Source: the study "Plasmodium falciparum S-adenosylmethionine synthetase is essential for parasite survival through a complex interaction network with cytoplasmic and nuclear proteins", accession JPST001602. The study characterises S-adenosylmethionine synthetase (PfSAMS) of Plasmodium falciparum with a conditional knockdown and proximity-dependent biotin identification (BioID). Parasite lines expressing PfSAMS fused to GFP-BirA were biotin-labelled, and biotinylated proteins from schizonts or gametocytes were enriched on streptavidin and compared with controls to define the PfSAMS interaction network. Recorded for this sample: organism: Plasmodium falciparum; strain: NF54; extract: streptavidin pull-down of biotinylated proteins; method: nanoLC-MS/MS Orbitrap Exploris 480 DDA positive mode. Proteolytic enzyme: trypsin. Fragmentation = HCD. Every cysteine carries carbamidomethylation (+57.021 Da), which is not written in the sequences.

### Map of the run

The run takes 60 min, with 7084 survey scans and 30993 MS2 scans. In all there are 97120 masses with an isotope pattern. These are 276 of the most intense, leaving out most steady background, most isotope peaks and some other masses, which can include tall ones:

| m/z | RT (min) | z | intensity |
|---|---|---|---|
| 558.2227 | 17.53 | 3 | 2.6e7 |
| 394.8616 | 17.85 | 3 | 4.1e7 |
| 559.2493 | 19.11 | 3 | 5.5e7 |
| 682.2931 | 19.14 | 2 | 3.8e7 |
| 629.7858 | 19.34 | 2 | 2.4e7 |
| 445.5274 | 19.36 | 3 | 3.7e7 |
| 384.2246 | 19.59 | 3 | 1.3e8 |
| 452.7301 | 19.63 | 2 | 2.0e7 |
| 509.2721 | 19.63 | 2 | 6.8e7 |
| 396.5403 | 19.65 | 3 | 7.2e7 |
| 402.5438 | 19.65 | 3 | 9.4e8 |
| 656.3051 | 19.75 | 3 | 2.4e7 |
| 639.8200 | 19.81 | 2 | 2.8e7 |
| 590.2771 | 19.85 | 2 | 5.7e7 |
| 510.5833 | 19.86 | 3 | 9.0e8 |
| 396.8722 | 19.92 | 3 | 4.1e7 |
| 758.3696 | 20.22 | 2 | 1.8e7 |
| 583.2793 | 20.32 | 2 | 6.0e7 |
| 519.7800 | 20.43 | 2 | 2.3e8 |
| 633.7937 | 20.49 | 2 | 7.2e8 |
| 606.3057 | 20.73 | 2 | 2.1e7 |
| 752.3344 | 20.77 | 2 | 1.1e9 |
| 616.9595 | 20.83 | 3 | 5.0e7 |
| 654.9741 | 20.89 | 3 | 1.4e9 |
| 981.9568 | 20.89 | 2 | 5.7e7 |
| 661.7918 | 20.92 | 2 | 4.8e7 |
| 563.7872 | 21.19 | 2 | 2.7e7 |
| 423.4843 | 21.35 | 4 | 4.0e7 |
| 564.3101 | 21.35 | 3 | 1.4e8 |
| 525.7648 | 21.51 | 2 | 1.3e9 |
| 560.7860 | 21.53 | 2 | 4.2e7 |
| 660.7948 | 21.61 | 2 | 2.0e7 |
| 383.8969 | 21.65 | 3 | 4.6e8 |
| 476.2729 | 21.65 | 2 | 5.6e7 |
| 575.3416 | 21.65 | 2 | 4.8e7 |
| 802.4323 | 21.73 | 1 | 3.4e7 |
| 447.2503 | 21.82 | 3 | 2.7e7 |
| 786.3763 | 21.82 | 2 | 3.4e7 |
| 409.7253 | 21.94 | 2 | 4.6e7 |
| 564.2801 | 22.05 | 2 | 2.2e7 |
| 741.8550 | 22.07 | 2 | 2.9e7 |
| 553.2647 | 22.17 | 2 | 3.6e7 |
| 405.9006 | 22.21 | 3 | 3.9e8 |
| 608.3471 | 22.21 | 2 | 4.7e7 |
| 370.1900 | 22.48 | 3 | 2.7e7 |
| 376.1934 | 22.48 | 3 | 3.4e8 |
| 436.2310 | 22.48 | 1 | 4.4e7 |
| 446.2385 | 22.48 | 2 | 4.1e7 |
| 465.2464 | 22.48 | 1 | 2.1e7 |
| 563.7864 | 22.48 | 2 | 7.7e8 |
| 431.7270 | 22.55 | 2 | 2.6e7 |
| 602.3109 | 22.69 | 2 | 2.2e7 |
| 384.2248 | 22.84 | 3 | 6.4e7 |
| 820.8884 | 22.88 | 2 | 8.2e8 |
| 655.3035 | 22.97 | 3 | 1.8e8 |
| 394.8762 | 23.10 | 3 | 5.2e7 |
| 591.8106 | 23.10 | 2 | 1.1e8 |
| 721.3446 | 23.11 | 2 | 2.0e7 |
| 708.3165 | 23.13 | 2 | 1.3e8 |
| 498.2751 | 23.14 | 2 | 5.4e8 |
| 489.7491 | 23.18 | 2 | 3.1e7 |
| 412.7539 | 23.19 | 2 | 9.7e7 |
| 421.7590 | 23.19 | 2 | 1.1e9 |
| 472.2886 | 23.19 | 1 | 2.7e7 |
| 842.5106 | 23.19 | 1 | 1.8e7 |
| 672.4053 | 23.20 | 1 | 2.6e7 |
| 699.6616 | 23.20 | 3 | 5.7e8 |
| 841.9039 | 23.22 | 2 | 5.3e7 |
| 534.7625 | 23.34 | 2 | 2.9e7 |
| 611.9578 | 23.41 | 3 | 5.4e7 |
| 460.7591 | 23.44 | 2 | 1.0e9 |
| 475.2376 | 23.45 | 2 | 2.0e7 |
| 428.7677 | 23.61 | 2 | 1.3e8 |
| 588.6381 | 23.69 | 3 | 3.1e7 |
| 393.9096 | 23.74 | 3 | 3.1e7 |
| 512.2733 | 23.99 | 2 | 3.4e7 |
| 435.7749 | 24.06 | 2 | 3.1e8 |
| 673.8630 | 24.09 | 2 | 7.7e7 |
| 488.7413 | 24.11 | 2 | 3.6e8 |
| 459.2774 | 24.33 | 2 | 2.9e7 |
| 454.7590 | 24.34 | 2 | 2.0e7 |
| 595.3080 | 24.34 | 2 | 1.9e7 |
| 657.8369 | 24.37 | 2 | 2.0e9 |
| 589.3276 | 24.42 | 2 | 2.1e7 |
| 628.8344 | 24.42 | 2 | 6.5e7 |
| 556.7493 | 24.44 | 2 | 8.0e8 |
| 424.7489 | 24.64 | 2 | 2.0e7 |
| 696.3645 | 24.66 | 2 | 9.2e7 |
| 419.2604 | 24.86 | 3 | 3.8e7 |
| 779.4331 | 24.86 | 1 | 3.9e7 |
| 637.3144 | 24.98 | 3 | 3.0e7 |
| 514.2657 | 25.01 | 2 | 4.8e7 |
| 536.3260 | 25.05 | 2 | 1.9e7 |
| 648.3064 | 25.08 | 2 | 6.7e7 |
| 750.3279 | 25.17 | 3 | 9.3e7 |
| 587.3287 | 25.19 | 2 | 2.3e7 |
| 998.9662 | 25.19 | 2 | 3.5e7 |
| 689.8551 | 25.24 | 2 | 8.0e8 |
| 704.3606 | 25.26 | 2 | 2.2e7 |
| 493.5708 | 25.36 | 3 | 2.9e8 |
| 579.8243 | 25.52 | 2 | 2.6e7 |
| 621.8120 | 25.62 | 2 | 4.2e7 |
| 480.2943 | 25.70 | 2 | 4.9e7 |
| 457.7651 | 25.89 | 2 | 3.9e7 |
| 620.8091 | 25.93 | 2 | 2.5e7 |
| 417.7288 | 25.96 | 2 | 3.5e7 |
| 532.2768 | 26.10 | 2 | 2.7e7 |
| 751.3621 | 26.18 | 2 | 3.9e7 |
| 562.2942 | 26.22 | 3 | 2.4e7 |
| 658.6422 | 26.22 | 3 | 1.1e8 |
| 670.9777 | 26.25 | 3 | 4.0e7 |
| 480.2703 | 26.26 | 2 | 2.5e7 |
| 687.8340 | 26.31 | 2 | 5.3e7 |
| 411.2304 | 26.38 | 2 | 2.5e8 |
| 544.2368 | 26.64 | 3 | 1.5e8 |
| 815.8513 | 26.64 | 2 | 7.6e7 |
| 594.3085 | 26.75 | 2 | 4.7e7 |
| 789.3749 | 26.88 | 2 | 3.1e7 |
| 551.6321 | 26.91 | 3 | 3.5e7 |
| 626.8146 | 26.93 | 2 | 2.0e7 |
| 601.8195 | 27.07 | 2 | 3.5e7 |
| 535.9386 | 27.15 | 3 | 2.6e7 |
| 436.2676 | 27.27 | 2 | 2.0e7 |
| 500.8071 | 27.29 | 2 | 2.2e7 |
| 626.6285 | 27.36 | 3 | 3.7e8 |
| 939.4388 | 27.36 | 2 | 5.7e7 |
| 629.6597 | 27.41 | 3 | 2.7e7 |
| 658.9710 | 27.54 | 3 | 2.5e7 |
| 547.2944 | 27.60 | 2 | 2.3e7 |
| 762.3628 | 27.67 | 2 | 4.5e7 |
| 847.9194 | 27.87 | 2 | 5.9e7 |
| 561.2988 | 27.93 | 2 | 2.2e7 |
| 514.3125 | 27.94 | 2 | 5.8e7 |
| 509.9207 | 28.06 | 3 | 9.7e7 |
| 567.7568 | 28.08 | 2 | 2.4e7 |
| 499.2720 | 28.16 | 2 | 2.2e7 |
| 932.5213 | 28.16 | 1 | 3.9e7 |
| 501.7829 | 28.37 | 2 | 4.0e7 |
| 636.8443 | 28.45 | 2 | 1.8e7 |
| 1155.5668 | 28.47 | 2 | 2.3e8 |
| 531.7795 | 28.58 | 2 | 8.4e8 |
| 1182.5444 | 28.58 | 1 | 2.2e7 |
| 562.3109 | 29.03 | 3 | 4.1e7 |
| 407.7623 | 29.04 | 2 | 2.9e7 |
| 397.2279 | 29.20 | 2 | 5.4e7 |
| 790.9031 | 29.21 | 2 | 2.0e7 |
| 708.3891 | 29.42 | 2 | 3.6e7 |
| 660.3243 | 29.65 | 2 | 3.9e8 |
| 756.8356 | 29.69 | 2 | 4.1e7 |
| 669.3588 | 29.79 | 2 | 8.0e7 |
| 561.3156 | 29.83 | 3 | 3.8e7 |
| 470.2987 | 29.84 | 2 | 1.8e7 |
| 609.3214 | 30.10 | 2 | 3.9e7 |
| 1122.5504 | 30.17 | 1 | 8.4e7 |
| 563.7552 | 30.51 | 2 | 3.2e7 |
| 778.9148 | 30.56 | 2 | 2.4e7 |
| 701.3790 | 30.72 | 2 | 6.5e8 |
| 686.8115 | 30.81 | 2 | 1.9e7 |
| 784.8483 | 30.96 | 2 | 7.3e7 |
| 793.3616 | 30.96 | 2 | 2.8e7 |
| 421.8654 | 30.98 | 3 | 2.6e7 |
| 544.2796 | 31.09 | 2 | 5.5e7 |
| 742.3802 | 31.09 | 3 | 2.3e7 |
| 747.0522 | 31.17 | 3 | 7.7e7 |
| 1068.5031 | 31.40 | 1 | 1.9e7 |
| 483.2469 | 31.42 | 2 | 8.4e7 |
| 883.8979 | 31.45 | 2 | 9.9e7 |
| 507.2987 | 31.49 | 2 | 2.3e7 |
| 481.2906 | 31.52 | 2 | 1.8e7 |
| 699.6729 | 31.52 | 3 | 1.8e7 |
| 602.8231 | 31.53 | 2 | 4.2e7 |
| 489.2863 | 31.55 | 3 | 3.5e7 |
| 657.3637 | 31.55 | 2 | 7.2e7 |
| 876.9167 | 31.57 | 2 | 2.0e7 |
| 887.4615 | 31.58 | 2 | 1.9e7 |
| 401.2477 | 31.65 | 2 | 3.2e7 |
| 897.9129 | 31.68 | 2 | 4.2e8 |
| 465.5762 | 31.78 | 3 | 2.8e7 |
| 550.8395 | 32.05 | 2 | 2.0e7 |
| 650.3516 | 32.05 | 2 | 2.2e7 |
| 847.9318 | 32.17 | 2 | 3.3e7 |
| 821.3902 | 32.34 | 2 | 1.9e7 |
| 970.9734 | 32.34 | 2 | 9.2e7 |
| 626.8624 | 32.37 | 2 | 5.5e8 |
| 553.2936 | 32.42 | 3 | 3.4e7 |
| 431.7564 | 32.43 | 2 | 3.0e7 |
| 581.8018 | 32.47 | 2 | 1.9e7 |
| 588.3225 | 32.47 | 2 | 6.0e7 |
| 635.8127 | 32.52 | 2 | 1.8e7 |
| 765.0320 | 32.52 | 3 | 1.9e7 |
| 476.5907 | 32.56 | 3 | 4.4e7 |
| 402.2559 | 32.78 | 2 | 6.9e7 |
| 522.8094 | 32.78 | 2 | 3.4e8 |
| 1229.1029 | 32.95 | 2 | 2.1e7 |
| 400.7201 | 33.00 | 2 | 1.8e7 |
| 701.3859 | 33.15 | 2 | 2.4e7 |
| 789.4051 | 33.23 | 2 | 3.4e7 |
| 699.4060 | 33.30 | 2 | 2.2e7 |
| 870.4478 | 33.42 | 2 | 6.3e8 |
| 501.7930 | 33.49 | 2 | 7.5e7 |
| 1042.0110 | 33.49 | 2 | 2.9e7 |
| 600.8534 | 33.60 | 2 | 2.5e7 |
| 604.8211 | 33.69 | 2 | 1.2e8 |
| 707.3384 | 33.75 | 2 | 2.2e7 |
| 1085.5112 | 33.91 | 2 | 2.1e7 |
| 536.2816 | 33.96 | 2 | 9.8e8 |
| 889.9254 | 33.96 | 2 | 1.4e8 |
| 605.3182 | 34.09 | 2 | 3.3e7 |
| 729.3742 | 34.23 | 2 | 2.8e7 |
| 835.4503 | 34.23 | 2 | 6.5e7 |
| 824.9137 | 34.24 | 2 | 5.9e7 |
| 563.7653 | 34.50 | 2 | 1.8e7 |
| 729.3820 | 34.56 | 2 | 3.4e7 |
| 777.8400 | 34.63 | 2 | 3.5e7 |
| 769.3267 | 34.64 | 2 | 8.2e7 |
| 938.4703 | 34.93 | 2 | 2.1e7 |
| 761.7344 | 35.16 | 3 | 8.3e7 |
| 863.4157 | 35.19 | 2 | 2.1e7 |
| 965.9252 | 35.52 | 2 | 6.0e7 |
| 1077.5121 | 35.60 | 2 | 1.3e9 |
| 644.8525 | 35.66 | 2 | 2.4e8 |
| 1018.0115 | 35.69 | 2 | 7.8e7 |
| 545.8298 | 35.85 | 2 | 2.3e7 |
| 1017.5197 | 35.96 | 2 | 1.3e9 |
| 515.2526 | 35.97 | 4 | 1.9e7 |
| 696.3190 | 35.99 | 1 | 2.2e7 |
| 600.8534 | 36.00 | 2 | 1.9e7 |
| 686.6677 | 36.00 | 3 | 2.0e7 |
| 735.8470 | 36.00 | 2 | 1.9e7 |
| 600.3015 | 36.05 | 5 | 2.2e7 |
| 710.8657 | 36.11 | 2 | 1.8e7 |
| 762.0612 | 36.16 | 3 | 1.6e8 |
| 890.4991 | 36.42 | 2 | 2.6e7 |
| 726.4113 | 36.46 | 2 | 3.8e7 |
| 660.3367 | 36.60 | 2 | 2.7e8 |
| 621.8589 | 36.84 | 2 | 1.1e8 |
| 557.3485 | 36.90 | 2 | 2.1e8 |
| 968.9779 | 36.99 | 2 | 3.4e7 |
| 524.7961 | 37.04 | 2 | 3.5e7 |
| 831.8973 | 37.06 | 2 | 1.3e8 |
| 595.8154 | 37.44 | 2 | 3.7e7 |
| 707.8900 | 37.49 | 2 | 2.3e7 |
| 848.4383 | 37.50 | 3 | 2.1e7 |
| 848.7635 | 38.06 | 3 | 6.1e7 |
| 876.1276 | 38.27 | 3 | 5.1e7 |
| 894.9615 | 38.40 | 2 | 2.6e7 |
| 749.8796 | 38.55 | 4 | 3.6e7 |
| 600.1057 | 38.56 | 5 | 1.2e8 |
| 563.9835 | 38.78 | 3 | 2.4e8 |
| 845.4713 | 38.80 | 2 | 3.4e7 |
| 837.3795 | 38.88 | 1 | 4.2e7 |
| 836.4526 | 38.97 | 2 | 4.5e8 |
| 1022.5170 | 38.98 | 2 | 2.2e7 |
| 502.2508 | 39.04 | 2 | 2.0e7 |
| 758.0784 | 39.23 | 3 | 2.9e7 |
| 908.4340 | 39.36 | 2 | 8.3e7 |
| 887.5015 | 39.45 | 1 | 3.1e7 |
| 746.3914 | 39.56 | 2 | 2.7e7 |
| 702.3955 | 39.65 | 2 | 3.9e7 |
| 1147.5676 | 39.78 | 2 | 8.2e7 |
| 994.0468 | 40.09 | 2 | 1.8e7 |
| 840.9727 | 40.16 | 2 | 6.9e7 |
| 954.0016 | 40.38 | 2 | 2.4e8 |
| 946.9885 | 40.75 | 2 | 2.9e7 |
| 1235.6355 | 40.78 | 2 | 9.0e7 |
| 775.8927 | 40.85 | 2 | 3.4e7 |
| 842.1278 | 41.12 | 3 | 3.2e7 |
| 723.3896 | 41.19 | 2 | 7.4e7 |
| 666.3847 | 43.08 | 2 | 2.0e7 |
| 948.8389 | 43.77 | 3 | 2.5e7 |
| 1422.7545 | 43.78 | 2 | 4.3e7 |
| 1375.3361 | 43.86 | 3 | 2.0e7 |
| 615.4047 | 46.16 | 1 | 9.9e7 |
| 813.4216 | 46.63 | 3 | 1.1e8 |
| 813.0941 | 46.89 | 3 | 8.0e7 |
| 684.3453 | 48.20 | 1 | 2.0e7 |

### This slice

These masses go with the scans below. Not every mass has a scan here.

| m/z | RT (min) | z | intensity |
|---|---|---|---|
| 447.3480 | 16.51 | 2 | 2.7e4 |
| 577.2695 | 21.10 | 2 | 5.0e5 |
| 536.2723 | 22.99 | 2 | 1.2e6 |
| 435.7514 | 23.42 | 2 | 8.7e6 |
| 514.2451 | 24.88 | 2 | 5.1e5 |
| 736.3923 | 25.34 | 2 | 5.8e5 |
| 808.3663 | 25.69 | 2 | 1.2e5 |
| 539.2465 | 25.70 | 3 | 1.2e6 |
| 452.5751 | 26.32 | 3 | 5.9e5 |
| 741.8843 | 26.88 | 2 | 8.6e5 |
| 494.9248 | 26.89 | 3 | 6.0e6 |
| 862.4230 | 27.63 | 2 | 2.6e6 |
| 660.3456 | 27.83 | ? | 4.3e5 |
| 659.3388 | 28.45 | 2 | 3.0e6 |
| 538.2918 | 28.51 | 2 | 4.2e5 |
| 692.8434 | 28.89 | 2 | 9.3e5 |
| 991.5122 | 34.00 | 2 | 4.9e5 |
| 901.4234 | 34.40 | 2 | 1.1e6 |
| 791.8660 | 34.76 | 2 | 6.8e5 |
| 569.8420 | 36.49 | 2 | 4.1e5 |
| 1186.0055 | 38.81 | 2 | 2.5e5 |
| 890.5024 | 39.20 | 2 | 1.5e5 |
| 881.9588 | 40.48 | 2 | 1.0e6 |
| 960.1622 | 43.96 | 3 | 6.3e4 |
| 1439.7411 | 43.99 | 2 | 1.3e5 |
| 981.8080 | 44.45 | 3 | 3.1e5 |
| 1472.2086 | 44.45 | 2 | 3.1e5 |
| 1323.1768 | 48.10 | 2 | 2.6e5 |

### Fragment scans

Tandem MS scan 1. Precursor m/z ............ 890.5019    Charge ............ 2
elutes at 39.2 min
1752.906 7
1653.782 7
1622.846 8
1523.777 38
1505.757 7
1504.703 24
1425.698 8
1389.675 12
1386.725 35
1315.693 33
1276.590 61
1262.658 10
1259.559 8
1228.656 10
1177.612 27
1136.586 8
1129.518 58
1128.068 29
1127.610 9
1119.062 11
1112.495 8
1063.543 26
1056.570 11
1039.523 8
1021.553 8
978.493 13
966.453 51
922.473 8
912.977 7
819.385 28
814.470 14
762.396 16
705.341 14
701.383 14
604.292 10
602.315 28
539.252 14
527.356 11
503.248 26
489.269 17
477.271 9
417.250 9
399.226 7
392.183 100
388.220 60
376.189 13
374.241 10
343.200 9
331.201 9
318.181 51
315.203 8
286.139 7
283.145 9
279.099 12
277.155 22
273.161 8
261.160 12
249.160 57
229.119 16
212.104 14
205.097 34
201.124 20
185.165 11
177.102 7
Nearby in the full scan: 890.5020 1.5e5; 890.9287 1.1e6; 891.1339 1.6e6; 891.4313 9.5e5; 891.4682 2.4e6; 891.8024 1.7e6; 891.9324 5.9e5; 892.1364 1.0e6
Peptide: ASAIITQLYEYPIIGK (prob. 60%)
Marked peaks:
m/z 527.356: y5
m/z 343.200: b4
m/z 212.104: b3-H2O
m/z 315.203: a4
Looks chimeric with: FGIVEGLMTTVHASTANQLVVDGPSK, charge 3, m/z 891.13; its peaks: b2 205.097, b3 318.181, y4 388.220, b4 417.250, y5 503.248, y6 602.315, y7 701.383, y8 814.470, y10 1056.570, y11 1127.610, y12 1228.656, y13 1315.693, y14 1386.725, y15 1523.777, y16 1622.846

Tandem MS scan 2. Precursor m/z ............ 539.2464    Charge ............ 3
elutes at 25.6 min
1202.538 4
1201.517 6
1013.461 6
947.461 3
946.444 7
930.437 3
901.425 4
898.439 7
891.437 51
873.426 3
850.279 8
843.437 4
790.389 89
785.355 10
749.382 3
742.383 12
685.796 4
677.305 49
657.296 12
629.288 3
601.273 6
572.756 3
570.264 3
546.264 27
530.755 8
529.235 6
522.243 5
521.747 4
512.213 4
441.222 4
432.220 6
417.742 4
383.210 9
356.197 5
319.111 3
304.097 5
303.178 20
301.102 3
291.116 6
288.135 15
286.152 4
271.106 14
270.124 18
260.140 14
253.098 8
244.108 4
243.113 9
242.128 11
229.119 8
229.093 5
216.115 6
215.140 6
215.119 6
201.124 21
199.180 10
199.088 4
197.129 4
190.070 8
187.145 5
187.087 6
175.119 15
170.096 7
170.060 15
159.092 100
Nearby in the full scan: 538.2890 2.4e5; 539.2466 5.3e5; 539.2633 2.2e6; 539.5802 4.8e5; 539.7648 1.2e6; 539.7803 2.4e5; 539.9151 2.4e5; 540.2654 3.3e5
Peptide: VEWGMDLQSEHER (prob. 99%)
Marked peaks:
m/z 175.119: y1
m/z 441.222: y3
m/z 570.264: y4
m/z 657.296: y5
m/z 785.355: y6
m/z 898.439: y7
m/z 1013.461: y8
m/z 572.756: y9²⁺
m/z 601.273: y10²⁺
m/z 229.119: b2
m/z 286.152: y2-H2O
m/z 685.796: y11-NH3²⁺
m/z 201.124: a2
m/z 304.097: int(GMD)
m/z 159.092: W immonium

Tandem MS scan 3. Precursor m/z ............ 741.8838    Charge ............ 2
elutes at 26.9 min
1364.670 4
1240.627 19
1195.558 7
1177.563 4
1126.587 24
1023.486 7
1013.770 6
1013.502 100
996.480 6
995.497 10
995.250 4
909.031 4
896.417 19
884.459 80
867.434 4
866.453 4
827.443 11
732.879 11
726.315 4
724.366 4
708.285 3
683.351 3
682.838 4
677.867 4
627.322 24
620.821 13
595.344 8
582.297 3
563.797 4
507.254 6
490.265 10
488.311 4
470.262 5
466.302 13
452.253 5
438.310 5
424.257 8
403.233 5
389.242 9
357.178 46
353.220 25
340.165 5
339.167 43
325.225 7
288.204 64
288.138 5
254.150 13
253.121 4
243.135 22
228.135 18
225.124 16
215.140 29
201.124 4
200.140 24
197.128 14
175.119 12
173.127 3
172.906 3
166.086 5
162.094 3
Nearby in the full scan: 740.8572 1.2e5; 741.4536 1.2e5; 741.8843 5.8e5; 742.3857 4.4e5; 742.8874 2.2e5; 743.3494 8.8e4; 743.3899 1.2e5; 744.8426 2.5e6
Peptide: ELNIEGSIHSDLR (prob. 99%)
Marked peaks:
m/z 175.119: y1
m/z 288.204: y2
m/z 403.233: y3
m/z 490.265: y4
m/z 627.322: y5
m/z 827.443: y7
m/z 884.459: y8
m/z 1013.502: y9
m/z 507.254: y9²⁺
m/z 1126.587: y10
m/z 563.797: y10²⁺
m/z 1240.627: y11
m/z 620.821: y11²⁺
m/z 243.135: b2
m/z 357.178: b3
m/z 470.262: b4
m/z 1195.558: b11
m/z 866.453: y8-H2O
m/z 867.434: y8-NH3
m/z 995.497: y9-H2O
m/z 996.480: y9-NH3
m/z 225.124: b2-H2O
m/z 339.167: b3-H2O
m/z 452.253: b4-H2O
m/z 1177.563: b11-H2O
m/z 215.140: a2
m/z 732.879: parent-H2O²⁺
m/z 173.127: int(SI-CO)
m/z 200.140: int(LN-CO)
m/z 201.124: int(SI)
m/z 228.135: int(LN)

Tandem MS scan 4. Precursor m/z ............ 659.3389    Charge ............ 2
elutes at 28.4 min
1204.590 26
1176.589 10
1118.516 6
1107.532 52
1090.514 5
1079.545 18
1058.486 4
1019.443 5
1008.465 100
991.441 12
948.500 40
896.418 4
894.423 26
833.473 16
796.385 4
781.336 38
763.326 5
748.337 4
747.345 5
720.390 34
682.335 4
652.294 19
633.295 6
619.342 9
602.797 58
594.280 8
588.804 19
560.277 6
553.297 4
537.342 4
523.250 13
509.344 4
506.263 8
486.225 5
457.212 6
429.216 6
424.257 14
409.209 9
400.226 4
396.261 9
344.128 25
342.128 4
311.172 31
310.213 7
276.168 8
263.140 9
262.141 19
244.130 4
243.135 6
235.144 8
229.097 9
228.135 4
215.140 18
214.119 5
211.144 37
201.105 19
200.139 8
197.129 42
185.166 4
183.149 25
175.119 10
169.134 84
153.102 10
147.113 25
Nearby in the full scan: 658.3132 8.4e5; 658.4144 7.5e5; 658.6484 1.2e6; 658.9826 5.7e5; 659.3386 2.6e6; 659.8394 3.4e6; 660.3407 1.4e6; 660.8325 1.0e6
Peptide: IPVNIEENFDK (prob. 99%)
Marked peaks:
m/z 147.113: y1
m/z 262.141: y2
m/z 409.209: y3
m/z 523.250: y4
m/z 652.294: y5
m/z 781.336: y6
m/z 894.423: y7
m/z 1008.465: y8
m/z 1107.532: y9
m/z 1204.590: y10
m/z 602.797: y10²⁺
m/z 211.144: b2
m/z 310.213: b3
m/z 424.257: b4
m/z 537.342: b5
m/z 244.130: y2-H2O
m/z 763.326: y6-H2O
m/z 991.441: y8-NH3
m/z 1090.514: y9-NH3
m/z 594.280: y10-NH3²⁺
m/z 183.149: a2
m/z 396.261: a4
m/z 509.344: a5
m/z 169.134: int(PV-CO)
m/z 197.129: int(PV)
m/z 200.139: int(NI-CO)
m/z 214.119: int(VN)
m/z 215.140: int(IE-CO)
m/z 228.135: int(NI)
m/z 243.135: int(IE)
m/z 311.172: int(PVN)
m/z 553.297: int(PVNIE)

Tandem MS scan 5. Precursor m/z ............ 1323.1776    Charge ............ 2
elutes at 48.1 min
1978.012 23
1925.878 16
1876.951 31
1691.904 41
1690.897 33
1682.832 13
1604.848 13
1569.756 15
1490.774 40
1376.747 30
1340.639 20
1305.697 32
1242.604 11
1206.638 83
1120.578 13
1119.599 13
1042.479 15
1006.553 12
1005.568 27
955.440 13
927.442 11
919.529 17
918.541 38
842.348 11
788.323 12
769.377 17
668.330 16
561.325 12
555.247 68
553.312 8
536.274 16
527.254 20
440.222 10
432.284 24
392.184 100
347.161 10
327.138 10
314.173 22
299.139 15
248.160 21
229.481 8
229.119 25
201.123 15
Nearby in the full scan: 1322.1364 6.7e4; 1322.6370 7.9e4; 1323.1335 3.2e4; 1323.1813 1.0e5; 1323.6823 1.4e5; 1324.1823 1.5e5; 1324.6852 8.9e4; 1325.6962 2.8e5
Peptide: DIYYITGESINAVSNSPFLEALTK (prob. 99%)
Marked peaks:
m/z 248.160: y2
m/z 432.284: y4
m/z 561.325: y5
m/z 918.541: y8
m/z 1005.568: y9
m/z 1119.599: y10
m/z 1206.638: y11
m/z 1305.697: y12
m/z 1376.747: y13
m/z 1490.774: y14
m/z 1690.897: y16
m/z 1876.951: y18
m/z 1978.012: y19
m/z 229.119: b2
m/z 392.184: b3
m/z 555.247: b4
m/z 668.330: b5
m/z 769.377: b6
m/z 955.440: b8
m/z 1042.479: b9
m/z 1340.639: b12
m/z 201.123: a2
m/z 527.254: a4
m/z 927.442: a8
m/z 314.173: int(LEA)
m/z 1691.904: y16 M+1

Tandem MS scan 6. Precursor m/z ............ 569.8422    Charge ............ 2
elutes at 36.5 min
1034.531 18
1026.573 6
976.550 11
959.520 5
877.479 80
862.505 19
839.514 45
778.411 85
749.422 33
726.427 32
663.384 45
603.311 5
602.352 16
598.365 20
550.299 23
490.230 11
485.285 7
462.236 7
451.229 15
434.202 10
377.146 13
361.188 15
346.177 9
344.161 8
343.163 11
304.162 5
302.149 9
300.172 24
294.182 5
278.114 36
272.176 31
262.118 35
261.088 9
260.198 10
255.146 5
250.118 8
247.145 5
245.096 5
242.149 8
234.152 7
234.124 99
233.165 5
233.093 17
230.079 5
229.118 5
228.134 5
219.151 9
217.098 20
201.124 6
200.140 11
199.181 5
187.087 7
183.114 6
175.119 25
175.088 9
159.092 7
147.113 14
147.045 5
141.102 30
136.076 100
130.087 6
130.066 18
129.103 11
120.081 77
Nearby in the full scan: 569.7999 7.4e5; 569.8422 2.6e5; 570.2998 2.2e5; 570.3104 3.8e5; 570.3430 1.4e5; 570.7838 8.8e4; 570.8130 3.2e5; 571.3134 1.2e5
Peptide: LWIQLNVPR (prob. 99%)
Marked peaks:
m/z 175.119: y1
m/z 272.176: y2
m/z 485.285: y4
m/z 598.365: y5
m/z 726.427: y6
m/z 839.514: y7
m/z 300.172: b2
m/z 255.146: y2-NH3
m/z 159.092: W immonium
Looks chimeric with: NFVDIVFER, charge 2, m/z 569.80; its peaks: b2 262.118, y2 304.162, b3 361.188, y3 451.229, y4 550.299, y5 663.384, y6 778.411, y7 877.479

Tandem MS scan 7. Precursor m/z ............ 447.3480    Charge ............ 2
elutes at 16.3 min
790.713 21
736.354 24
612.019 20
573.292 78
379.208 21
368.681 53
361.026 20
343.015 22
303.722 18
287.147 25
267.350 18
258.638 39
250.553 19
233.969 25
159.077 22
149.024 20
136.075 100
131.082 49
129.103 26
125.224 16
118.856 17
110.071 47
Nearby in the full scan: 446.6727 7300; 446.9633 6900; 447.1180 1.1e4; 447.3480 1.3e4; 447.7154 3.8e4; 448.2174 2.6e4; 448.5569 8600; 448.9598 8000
Peptide: unidentified

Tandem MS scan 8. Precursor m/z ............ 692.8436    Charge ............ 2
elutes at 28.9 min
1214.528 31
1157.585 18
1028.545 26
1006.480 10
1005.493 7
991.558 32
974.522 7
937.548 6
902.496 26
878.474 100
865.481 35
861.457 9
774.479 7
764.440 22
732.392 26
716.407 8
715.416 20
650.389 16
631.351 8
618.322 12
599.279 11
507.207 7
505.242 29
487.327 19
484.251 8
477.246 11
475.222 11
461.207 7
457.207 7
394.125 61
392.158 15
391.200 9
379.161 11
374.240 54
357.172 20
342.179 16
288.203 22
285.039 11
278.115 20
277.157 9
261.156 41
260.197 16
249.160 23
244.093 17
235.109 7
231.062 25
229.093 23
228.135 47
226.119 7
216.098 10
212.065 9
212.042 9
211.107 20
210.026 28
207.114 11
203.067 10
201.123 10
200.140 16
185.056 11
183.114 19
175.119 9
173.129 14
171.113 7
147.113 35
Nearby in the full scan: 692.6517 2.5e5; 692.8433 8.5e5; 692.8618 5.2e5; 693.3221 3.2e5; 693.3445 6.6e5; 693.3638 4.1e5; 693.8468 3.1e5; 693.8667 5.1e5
Peptide: DDYIYNNIINK (prob. 99%)
Marked peaks:
m/z 147.113: y1
m/z 261.156: y2
m/z 374.240: y3
m/z 487.327: y4
m/z 715.416: y6
m/z 878.474: y7
m/z 991.558: y8
m/z 231.062: b2
m/z 394.125: b3
m/z 507.207: b4
m/z 203.067: a2
m/z 342.179: int(NNI)
m/z 391.200: int(IYN)
m/z 392.158: int(YNN)
m/z 505.242: int(IYNN)
Looks chimeric with: LNEYTNYINLK, charge 2, m/z 692.86; its peaks: b2 228.135, y2 260.197, y5 650.389, y7 865.481, y8 1028.545, y9 1157.585

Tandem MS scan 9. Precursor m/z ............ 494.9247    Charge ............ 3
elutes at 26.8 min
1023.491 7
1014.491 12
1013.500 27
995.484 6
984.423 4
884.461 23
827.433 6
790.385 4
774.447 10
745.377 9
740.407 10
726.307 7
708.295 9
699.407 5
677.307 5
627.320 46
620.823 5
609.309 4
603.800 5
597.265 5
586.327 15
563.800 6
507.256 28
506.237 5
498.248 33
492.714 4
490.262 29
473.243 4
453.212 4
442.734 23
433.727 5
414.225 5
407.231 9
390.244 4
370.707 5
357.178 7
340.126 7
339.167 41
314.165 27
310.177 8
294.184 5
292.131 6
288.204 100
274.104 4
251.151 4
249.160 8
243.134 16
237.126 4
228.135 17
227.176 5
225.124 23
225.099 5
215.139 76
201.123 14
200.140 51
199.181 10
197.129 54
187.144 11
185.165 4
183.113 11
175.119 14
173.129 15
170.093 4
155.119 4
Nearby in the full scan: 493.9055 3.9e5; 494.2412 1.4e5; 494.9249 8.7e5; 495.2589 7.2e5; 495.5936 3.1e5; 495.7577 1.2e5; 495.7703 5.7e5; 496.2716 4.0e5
Same neutral mass as scan 3, in a different charge state and at about the same time. The peaks in common include that scan's y4, y5, y7, y8, y9, y9²⁺, y10²⁺ and y11²⁺.
Peptide: ELNIEGSIHSDLR (prob. 99%)
Marked peaks:
m/z 175.119: y1
m/z 288.204: y2
m/z 490.262: y4
m/z 627.320: y5
m/z 314.165: y5²⁺
m/z 740.407: y6
m/z 370.707: y6²⁺
m/z 827.433: y7
m/z 414.225: y7²⁺
m/z 884.461: y8
m/z 442.734: y8²⁺
m/z 1013.500: y9
m/z 507.256: y9²⁺
m/z 563.800: y10²⁺
m/z 620.823: y11²⁺
m/z 243.134: b2
m/z 357.178: b3
m/z 609.309: y5-H2O
m/z 433.727: y8-H2O²⁺
m/z 995.484: y9-H2O
m/z 498.248: y9-H2O²⁺
m/z 225.124: b2-H2O
m/z 339.167: b3-H2O
m/z 215.139: a2
m/z 173.129: int(SI-CO)
m/z 183.113: int(SI-H2O)
m/z 200.140: int(LN-CO)
m/z 201.123: int(SI)
m/z 225.099: int(HS)
m/z 228.135: int(LN)
m/z 251.151: int(IH)
m/z 274.104: int(EGS)
m/z 340.126: int(HSD)
m/z 453.212: int(IHSD)

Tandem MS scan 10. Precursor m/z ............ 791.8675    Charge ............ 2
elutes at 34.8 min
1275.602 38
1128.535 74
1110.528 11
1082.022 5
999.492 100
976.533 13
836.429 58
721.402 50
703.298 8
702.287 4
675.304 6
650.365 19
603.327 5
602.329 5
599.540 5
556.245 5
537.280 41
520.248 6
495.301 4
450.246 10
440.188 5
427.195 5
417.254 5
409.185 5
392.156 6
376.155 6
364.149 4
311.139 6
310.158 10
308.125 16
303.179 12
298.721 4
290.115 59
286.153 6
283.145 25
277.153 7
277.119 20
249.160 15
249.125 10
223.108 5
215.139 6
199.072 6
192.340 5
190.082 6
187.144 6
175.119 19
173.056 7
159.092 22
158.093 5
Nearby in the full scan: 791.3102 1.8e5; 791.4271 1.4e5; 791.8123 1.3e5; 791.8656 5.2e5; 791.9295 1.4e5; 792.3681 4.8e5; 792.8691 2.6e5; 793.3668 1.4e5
Peptide: GSYFEYDALSFGAR (prob. 99%)
Marked peaks:
m/z 175.119: y1
m/z 303.179: y3
m/z 450.246: y4
m/z 537.280: y5
m/z 650.365: y6
m/z 721.402: y7
m/z 836.429: y8
m/z 999.492: y9
m/z 1128.535: y10
m/z 1275.602: y11
m/z 308.125: b3
m/z 158.093: y1-NH3
m/z 286.153: y3-NH3
m/z 520.248: y5-NH3
m/z 1110.528: y10-H2O
m/z 290.115: b3-H2O
m/z 249.125: int(FE-CO)
m/z 277.119: int(FE)
m/z 283.145: int(YF-CO)
m/z 311.139: int(YF)

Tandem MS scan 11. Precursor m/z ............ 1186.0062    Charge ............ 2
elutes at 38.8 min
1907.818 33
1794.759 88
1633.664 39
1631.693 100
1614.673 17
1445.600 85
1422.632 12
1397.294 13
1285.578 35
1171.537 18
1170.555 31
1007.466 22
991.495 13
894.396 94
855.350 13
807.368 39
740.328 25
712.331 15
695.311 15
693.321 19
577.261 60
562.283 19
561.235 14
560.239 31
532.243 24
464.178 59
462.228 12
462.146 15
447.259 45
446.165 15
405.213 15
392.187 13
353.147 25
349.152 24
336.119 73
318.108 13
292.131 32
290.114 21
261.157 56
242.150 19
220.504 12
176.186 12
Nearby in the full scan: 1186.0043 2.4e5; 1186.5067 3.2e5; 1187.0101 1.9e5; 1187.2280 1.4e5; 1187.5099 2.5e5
Peptide: DGYQLYWCDYLSNMDSVNK (prob. 99%)
Marked peaks:
m/z 261.157: y2
m/z 447.259: y4
m/z 562.283: y5
m/z 693.321: y6
m/z 807.368: y7
m/z 894.396: y8
m/z 1007.466: y9
m/z 1170.555: y10
m/z 1285.578: y11
m/z 1445.600: y12
m/z 1631.693: y13
m/z 1794.759: y14
m/z 1907.818: y15
m/z 336.119: b3
m/z 464.178: b4
m/z 577.261: b5
m/z 740.328: b6
m/z 1614.673: y13-NH3
m/z 318.108: b3-H2O
m/z 446.165: b4-H2O
m/z 560.239: b5-NH3
m/z 712.331: a6
m/z 242.150: int(QL)
m/z 292.131: int(YQ)
m/z 349.152: int(GYQ)
m/z 405.213: int(YQL)
m/z 462.146: int(WCD)

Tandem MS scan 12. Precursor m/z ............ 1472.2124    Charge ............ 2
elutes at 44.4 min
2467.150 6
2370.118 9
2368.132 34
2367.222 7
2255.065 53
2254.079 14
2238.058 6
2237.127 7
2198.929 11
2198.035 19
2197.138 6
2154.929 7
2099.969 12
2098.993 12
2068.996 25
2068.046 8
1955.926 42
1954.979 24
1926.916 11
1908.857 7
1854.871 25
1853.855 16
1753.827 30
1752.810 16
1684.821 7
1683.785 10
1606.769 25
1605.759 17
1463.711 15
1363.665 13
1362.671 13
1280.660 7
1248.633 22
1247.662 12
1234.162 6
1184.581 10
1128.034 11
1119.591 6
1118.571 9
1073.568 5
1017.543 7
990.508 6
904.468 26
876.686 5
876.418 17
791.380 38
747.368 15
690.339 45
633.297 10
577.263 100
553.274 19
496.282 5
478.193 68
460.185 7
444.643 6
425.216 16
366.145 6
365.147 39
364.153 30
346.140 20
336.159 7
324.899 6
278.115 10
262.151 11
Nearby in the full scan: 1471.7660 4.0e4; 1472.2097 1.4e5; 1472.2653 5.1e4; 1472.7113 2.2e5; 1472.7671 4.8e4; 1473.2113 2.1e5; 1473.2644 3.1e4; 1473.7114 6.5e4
Peptide: [Acetyl]-ASYNVLGELTTFNEDETIITHQYSR (prob. 99%)
Marked peaks:
m/z 262.151: y2
m/z 425.216: y3
m/z 553.274: y4
m/z 791.380: y6
m/z 904.468: y7
m/z 1017.543: y8
m/z 1247.662: y10
m/z 1362.671: y11
m/z 1605.759: y13
m/z 1752.810: y14
m/z 1853.855: y15
m/z 364.153: b3
m/z 478.193: b4
m/z 577.263: b5
m/z 690.339: b6
m/z 747.368: b7
m/z 876.418: b8
m/z 2254.079: b20
m/z 1363.665: y23-NH3²⁺
m/z 346.140: b3-H2O
m/z 460.185: b4-H2O
m/z 1908.857: b17-H2O
m/z 336.159: a3
m/z 1463.711: parent-NH3²⁺
m/z 278.115: int(YN)
m/z 365.147: int(SYN)
m/z 1606.769: y13 M+1
m/z 1753.827: y14 M+1
m/z 1854.871: y15 M+1

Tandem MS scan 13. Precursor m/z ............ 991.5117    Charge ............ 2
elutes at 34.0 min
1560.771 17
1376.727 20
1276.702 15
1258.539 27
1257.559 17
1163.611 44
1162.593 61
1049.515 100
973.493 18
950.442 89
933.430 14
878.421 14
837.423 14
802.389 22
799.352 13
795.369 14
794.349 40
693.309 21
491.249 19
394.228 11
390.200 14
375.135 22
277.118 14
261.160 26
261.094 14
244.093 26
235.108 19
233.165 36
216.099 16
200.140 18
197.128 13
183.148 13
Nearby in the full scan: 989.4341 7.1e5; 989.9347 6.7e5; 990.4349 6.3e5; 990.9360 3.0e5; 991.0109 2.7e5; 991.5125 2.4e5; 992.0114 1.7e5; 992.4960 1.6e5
Peptide: LFENTTLIVGVTSDNETK isolated at M+1 (prob. 90%) or LFEN[Deamidated]TTLIVGVTSDNETK (prob. 10%)
Marked peaks, taking the likeliest candidate:
m/z 491.249: y4
m/z 693.309: y6
m/z 794.349: y7
m/z 950.442: y9
m/z 1049.515: y10
m/z 1162.593: y11
m/z 1376.727: y13
m/z 261.160: b2
m/z 390.200: b3
m/z 933.430: y9-NH3
m/z 802.389: b7-NH3
m/z 233.165: a2
m/z 216.099: int(NT)
m/z 244.093: int(EN)
m/z 277.118: int(FE)

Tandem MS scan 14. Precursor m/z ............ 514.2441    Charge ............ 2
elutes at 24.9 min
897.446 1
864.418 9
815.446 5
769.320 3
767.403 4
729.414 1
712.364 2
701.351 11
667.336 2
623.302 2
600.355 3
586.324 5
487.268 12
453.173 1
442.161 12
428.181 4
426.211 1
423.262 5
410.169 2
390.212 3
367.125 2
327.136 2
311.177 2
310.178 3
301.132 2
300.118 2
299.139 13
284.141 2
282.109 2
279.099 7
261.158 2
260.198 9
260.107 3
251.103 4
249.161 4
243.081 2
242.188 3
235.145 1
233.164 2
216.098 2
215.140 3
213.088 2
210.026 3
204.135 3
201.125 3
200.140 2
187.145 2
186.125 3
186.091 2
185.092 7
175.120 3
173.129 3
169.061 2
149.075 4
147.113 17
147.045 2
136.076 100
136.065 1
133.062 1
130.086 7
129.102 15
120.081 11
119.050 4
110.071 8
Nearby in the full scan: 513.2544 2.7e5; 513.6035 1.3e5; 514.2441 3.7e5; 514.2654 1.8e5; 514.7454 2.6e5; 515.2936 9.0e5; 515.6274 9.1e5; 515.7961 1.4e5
Peptide: YYDYYLK (prob. 99%)
Marked peaks:
m/z 147.113: y1
m/z 260.198: y2
m/z 423.262: y3
m/z 586.324: y4
m/z 701.351: y5
m/z 864.418: y6
m/z 327.136: b2
m/z 442.161: b3
m/z 129.102: y1-H2O
m/z 130.086: y1-NH3
m/z 242.188: y2-H2O
m/z 299.139: a2
m/z 251.103: int(YD-CO)
m/z 279.099: int(YD)
m/z 136.076: Y immonium

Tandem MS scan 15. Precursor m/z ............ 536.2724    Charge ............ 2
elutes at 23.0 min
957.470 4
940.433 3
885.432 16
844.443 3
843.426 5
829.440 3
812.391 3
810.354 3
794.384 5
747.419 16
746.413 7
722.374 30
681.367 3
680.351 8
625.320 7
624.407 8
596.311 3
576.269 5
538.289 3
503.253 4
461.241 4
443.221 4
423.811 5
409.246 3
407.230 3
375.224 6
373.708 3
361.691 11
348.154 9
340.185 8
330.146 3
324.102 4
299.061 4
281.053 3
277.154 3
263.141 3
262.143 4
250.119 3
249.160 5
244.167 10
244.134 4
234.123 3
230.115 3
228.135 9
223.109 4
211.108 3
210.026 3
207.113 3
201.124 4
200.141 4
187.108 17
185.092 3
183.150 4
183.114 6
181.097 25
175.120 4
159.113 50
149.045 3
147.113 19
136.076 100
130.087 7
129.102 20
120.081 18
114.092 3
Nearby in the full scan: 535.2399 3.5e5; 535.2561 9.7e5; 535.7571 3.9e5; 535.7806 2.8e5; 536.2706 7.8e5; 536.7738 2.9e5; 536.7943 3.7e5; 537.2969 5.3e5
Peptide: SVYPSYIDK (prob. 99%)
Marked peaks:
m/z 147.113: y1
m/z 262.143: y2
m/z 375.224: y3
m/z 538.289: y4
m/z 625.320: y5
m/z 722.374: y6
m/z 361.691: y6²⁺
m/z 885.432: y7
m/z 443.221: y7²⁺
m/z 187.108: b2
m/z 129.102: y1-H2O
m/z 130.087: y1-NH3
m/z 159.113: a2
m/z 185.092: int(PS)
m/z 249.160: int(YI-CO)
m/z 263.141: int(VY)
m/z 277.154: int(YI)
m/z 330.146: int(YPS-H2O)
m/z 348.154: int(YPS)
m/z 461.241: int(PSYI)
m/z 576.269: int(PSYID)
m/z 136.076: Y immonium

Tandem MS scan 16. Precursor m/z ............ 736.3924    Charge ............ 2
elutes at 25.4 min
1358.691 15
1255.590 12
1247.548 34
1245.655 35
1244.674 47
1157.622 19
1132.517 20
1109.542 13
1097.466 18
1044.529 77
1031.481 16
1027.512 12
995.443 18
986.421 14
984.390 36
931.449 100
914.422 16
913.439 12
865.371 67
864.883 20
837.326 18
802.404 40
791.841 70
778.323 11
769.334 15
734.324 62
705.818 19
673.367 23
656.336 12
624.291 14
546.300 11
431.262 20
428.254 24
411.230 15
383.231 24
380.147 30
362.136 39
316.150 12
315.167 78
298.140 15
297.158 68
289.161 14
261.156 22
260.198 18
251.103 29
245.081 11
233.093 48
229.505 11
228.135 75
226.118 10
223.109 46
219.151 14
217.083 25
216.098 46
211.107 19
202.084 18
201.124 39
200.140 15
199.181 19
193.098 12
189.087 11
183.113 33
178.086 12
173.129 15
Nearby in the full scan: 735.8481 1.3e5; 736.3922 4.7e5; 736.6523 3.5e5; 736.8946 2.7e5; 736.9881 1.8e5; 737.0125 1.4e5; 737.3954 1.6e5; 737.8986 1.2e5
Peptide: INSLLEEQNGLNK (prob. 99%)
Marked peaks:
m/z 261.156: y2
m/z 431.262: y4
m/z 673.367: y6
m/z 802.404: y7
m/z 931.449: y8
m/z 1044.529: y9
m/z 1157.622: y10
m/z 1358.691: y12
m/z 228.135: b2
m/z 315.167: b3
m/z 428.254: b4
m/z 656.336: y6-NH3
m/z 913.439: y8-H2O
m/z 914.422: y8-NH3
m/z 1027.512: y9-NH3
m/z 211.107: b2-NH3
m/z 297.158: b3-H2O
m/z 298.140: b3-NH3
m/z 411.230: b4-NH3
m/z 200.140: a2

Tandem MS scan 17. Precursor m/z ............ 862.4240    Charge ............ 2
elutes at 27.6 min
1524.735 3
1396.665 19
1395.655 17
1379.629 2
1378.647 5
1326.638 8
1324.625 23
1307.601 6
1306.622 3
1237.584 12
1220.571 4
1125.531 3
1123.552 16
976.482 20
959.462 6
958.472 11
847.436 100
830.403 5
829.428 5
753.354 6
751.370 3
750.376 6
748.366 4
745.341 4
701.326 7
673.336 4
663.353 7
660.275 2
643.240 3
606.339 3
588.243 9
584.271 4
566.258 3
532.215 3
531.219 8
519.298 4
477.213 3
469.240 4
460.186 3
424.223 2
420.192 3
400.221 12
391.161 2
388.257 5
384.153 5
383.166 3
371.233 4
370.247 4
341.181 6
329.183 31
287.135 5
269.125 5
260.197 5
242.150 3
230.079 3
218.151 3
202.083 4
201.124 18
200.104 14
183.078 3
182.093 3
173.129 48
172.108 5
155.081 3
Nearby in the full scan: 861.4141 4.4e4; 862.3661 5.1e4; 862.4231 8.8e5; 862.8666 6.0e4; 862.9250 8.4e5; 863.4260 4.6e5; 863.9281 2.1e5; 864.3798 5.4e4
Peptide: SIQASNFEPSGSMQLK (prob. 99%)
Marked peaks:
m/z 260.197: y2
m/z 388.257: y3
m/z 519.298: y4
m/z 663.353: y6
m/z 847.436: y8
m/z 424.223: y8²⁺
m/z 976.482: y9
m/z 1123.552: y10
m/z 1237.584: y11
m/z 1324.625: y12
m/z 1395.655: y13
m/z 201.124: b2
m/z 329.183: b3
m/z 400.221: b4
m/z 748.366: b7
m/z 370.247: y3-H2O
m/z 371.233: y3-NH3
m/z 829.428: y8-H2O
m/z 830.403: y8-NH3
m/z 958.472: y9-H2O
m/z 959.462: y9-NH3
m/z 1220.571: y11-NH3
m/z 1306.622: y12-H2O
m/z 1307.601: y12-NH3
m/z 1378.647: y13-NH3
m/z 753.354: y14-H2O²⁺
m/z 469.240: b5-H2O
m/z 584.271: b6-NH3
m/z 173.129: a2
m/z 172.108: int(QA-CO)
m/z 200.104: int(QA)
m/z 202.083: int(SN)
m/z 242.150: int(IQ)
m/z 269.125: int(QAS-H2O)
m/z 287.135: int(QAS)
m/z 391.161: int(NFE)
m/z 420.192: int(ASNF)
m/z 460.186: int(PSGSM)
m/z 588.243: int(PSGSMQ)
m/z 1396.665: y13 M+1

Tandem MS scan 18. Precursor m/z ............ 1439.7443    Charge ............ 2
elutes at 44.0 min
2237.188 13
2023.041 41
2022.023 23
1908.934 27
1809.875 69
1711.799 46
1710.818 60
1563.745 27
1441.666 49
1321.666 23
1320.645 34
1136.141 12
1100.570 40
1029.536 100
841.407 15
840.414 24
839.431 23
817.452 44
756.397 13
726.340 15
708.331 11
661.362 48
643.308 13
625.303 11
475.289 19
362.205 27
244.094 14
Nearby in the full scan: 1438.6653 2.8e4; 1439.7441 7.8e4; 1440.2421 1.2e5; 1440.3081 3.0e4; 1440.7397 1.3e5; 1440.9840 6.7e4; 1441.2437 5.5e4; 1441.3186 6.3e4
Peptide: TINEGQTILVVFNEGYAPDGVWLGGTK (prob. 99%)
Marked peaks:
m/z 362.205: y4
m/z 475.289: y5
m/z 661.362: y6
m/z 817.452: y8
m/z 1029.536: y10
m/z 1100.570: y11
m/z 1320.645: y13
m/z 1563.745: y15
m/z 1710.818: y16
m/z 1809.875: y17
m/z 1908.934: y18
m/z 2022.023: y19
m/z 643.308: b6
m/z 625.303: b6-H2O
m/z 726.340: b7-H2O
m/z 839.431: b8-H2O
m/z 840.414: b8-NH3
m/z 244.094: int(NE)
m/z 2023.041: y19 M+1

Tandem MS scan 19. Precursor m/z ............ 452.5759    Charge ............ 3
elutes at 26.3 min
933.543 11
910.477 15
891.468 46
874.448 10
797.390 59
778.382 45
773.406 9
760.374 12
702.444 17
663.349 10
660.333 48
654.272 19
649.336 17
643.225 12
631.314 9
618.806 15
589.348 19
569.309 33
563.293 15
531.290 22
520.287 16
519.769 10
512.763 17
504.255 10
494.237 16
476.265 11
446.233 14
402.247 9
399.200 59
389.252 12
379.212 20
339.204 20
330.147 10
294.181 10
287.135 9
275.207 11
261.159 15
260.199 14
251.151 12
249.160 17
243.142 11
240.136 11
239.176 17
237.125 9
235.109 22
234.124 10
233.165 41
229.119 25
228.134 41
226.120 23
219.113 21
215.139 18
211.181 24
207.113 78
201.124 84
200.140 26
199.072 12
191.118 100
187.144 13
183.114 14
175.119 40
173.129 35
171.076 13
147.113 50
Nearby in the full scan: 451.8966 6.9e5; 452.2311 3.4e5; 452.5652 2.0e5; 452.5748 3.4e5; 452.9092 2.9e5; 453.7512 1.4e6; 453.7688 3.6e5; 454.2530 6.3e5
Peptide: AFLNIHENIER (prob. 99%)
Marked peaks:
m/z 175.119: y1
m/z 531.290: y4
m/z 660.333: y5
m/z 797.390: y6
m/z 399.200: y6²⁺
m/z 910.477: y7
m/z 512.763: y8²⁺
m/z 569.309: y9²⁺
m/z 219.113: b2
m/z 287.135: y2-NH3
m/z 504.255: y8-NH3²⁺
m/z 191.118: a2
m/z 494.237: int(NIHE)

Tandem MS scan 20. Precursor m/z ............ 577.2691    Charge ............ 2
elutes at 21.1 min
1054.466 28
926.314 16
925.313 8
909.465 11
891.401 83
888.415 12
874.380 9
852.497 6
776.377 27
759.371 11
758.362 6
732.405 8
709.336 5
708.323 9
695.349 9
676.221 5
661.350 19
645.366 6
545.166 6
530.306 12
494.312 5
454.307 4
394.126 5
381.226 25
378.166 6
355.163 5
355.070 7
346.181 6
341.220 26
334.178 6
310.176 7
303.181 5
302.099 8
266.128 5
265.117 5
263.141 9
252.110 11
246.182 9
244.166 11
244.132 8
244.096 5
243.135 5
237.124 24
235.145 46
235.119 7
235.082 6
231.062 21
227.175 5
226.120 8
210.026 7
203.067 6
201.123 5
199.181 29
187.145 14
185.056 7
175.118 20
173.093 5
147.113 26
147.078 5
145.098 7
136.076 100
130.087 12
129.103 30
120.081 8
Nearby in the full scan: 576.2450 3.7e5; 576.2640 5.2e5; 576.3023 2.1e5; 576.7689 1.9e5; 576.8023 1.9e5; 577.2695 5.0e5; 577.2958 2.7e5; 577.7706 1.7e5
Peptide: VYDDMNLQR (prob. 99%)
Marked peaks:
m/z 175.118: y1
m/z 303.181: y2
m/z 530.306: y4
m/z 661.350: y5
m/z 776.377: y6
m/z 891.401: y7
m/z 1054.466: y8
m/z 263.141: b2
m/z 378.166: b3
m/z 758.362: y6-H2O
m/z 874.380: y7-NH3
m/z 235.145: a2
m/z 203.067: int(DD-CO)
m/z 231.062: int(DD)
m/z 394.126: int(YDD)
m/z 136.076: Y immonium

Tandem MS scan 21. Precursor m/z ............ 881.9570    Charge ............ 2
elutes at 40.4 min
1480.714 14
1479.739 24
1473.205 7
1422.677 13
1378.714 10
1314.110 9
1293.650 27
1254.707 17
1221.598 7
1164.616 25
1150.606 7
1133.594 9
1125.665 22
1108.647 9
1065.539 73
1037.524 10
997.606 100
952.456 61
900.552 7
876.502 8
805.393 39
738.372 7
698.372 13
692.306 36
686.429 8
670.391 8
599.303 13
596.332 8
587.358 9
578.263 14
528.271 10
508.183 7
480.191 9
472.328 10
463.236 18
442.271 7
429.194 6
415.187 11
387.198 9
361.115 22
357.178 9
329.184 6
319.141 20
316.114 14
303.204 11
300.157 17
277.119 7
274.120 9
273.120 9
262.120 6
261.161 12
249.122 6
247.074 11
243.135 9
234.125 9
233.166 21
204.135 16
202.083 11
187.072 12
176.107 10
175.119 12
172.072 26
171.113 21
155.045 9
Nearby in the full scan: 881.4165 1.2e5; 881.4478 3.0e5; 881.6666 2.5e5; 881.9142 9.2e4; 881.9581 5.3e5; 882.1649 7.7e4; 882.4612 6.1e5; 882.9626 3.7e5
Peptide: GLLGEEVLFLNDCVGK (prob. 99%)
Marked peaks:
m/z 204.135: y2
m/z 303.204: y3
m/z 463.236: y4
m/z 578.263: y5
m/z 692.306: y6
m/z 805.393: y7
m/z 952.456: y8
m/z 1065.539: y9
m/z 1164.616: y10
m/z 1293.650: y11
m/z 1422.677: y12
m/z 1479.739: y13
m/z 171.113: b2
m/z 599.303: b6
m/z 698.372: b7
m/z 300.157: int(LGE)
m/z 316.114: int(GEE)

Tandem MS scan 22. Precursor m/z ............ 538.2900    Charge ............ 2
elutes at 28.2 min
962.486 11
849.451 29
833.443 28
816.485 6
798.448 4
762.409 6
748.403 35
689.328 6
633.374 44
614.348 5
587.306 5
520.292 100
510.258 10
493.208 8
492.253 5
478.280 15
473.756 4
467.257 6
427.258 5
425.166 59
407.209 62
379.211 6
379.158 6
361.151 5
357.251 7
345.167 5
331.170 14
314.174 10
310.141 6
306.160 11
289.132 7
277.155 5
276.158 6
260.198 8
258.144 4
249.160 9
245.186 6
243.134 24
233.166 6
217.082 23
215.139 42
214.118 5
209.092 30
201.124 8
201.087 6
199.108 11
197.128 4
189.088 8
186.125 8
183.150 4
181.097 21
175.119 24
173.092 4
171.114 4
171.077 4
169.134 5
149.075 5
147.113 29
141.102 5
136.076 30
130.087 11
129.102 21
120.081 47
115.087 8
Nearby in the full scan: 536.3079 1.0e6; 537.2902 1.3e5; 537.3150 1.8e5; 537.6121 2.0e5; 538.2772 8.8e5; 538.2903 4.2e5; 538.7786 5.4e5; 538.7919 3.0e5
Peptide: LEAELIMEK (prob. 99%)
Marked peaks:
m/z 147.113: y1
m/z 276.158: y2
m/z 633.374: y5
m/z 762.409: y6
m/z 833.443: y7
m/z 962.486: y8
m/z 243.134: b2
m/z 314.174: b3
m/z 129.102: y1-H2O
m/z 130.087: y1-NH3
m/z 258.144: y2-H2O
m/z 215.139: a2
m/z 427.258: int(AELI)
Looks chimeric with: EPTDILTMR, charge 2, m/z 538.28; its peaks: y1 175.119, y2 306.160, y3 407.209, y4 520.292, y6 748.403, y7 849.451

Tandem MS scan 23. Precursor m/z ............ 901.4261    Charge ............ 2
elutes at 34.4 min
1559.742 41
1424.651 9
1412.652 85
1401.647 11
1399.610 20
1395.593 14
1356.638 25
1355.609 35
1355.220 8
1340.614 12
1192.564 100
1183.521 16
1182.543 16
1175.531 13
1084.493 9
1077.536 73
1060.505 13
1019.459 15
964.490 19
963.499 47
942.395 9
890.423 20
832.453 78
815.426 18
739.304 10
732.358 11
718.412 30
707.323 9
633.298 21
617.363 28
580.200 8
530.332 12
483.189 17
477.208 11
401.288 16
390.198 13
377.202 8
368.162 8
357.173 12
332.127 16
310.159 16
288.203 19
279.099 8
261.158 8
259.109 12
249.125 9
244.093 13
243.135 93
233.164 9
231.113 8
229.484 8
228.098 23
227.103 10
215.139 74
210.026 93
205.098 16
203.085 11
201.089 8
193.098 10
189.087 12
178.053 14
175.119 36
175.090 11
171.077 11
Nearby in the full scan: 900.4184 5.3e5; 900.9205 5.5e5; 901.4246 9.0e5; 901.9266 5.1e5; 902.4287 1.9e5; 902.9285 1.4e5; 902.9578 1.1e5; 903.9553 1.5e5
Peptide: LEFGYDNMNTSEILR (prob. 99%)
Marked peaks:
m/z 175.119: y1
m/z 288.203: y2
m/z 401.288: y3
m/z 530.332: y4
m/z 617.363: y5
m/z 718.412: y6
m/z 832.453: y7
m/z 963.499: y8
m/z 1077.536: y9
m/z 1192.564: y10
m/z 1412.652: y12
m/z 243.135: b2
m/z 390.198: b3
m/z 815.426: y7-NH3
m/z 1060.505: y9-NH3
m/z 1175.531: y10-NH3
m/z 215.139: a2
m/z 171.077: int(TS-H2O)
m/z 189.087: int(TS)
m/z 205.098: int(FG)
m/z 279.099: int(YD)
m/z 368.162: int(FGY)
m/z 483.189: int(FGYD)

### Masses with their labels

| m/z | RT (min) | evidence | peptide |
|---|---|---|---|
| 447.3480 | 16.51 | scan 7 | not assigned |
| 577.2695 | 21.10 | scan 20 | VYDDMNLQR |
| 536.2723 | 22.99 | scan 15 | SVYPSYIDK |
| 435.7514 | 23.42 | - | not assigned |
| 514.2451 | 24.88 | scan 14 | YYDYYLK |
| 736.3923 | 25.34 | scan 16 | INSLLEEQNGLNK |
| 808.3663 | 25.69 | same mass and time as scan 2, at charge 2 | VEWGMDLQSEHER |
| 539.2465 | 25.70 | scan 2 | VEWGMDLQSEHER |
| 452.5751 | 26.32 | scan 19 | AFLNIHENIER |
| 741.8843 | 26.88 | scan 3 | ELNIEGSIHSDLR |
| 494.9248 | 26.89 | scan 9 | ELNIEGSIHSDLR |
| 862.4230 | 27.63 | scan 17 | SIQASNFEPSGSMQLK |
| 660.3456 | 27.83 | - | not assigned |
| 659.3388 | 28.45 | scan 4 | IPVNIEENFDK |
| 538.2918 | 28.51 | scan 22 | LEAELIMEK |
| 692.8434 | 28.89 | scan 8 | DDYIYNNIINK |
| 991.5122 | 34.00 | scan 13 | LFENTTLIVGVTSDNETK isolated at M+1 |
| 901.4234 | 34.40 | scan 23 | LEFGYDNMNTSEILR |
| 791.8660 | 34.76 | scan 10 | GSYFEYDALSFGAR |
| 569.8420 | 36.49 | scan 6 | LWIQLNVPR |
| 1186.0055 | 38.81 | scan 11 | DGYQLYWCDYLSNMDSVNK |
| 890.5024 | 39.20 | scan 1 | ASAIITQLYEYPIIGK (uncertain) |
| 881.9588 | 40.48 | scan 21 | GLLGEEVLFLNDCVGK |
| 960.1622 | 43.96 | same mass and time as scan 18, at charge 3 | TINEGQTILVVFNEGYAPDGVWLGGTK |
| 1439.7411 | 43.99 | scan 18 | TINEGQTILVVFNEGYAPDGVWLGGTK |
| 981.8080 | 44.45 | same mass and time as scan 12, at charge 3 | [Acetyl]-ASYNVLGELTTFNEDETIITHQYSR |
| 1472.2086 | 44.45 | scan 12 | [Acetyl]-ASYNVLGELTTFNEDETIITHQYSR |
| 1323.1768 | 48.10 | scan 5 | DIYYITGESINAVSNSPFLEALTK |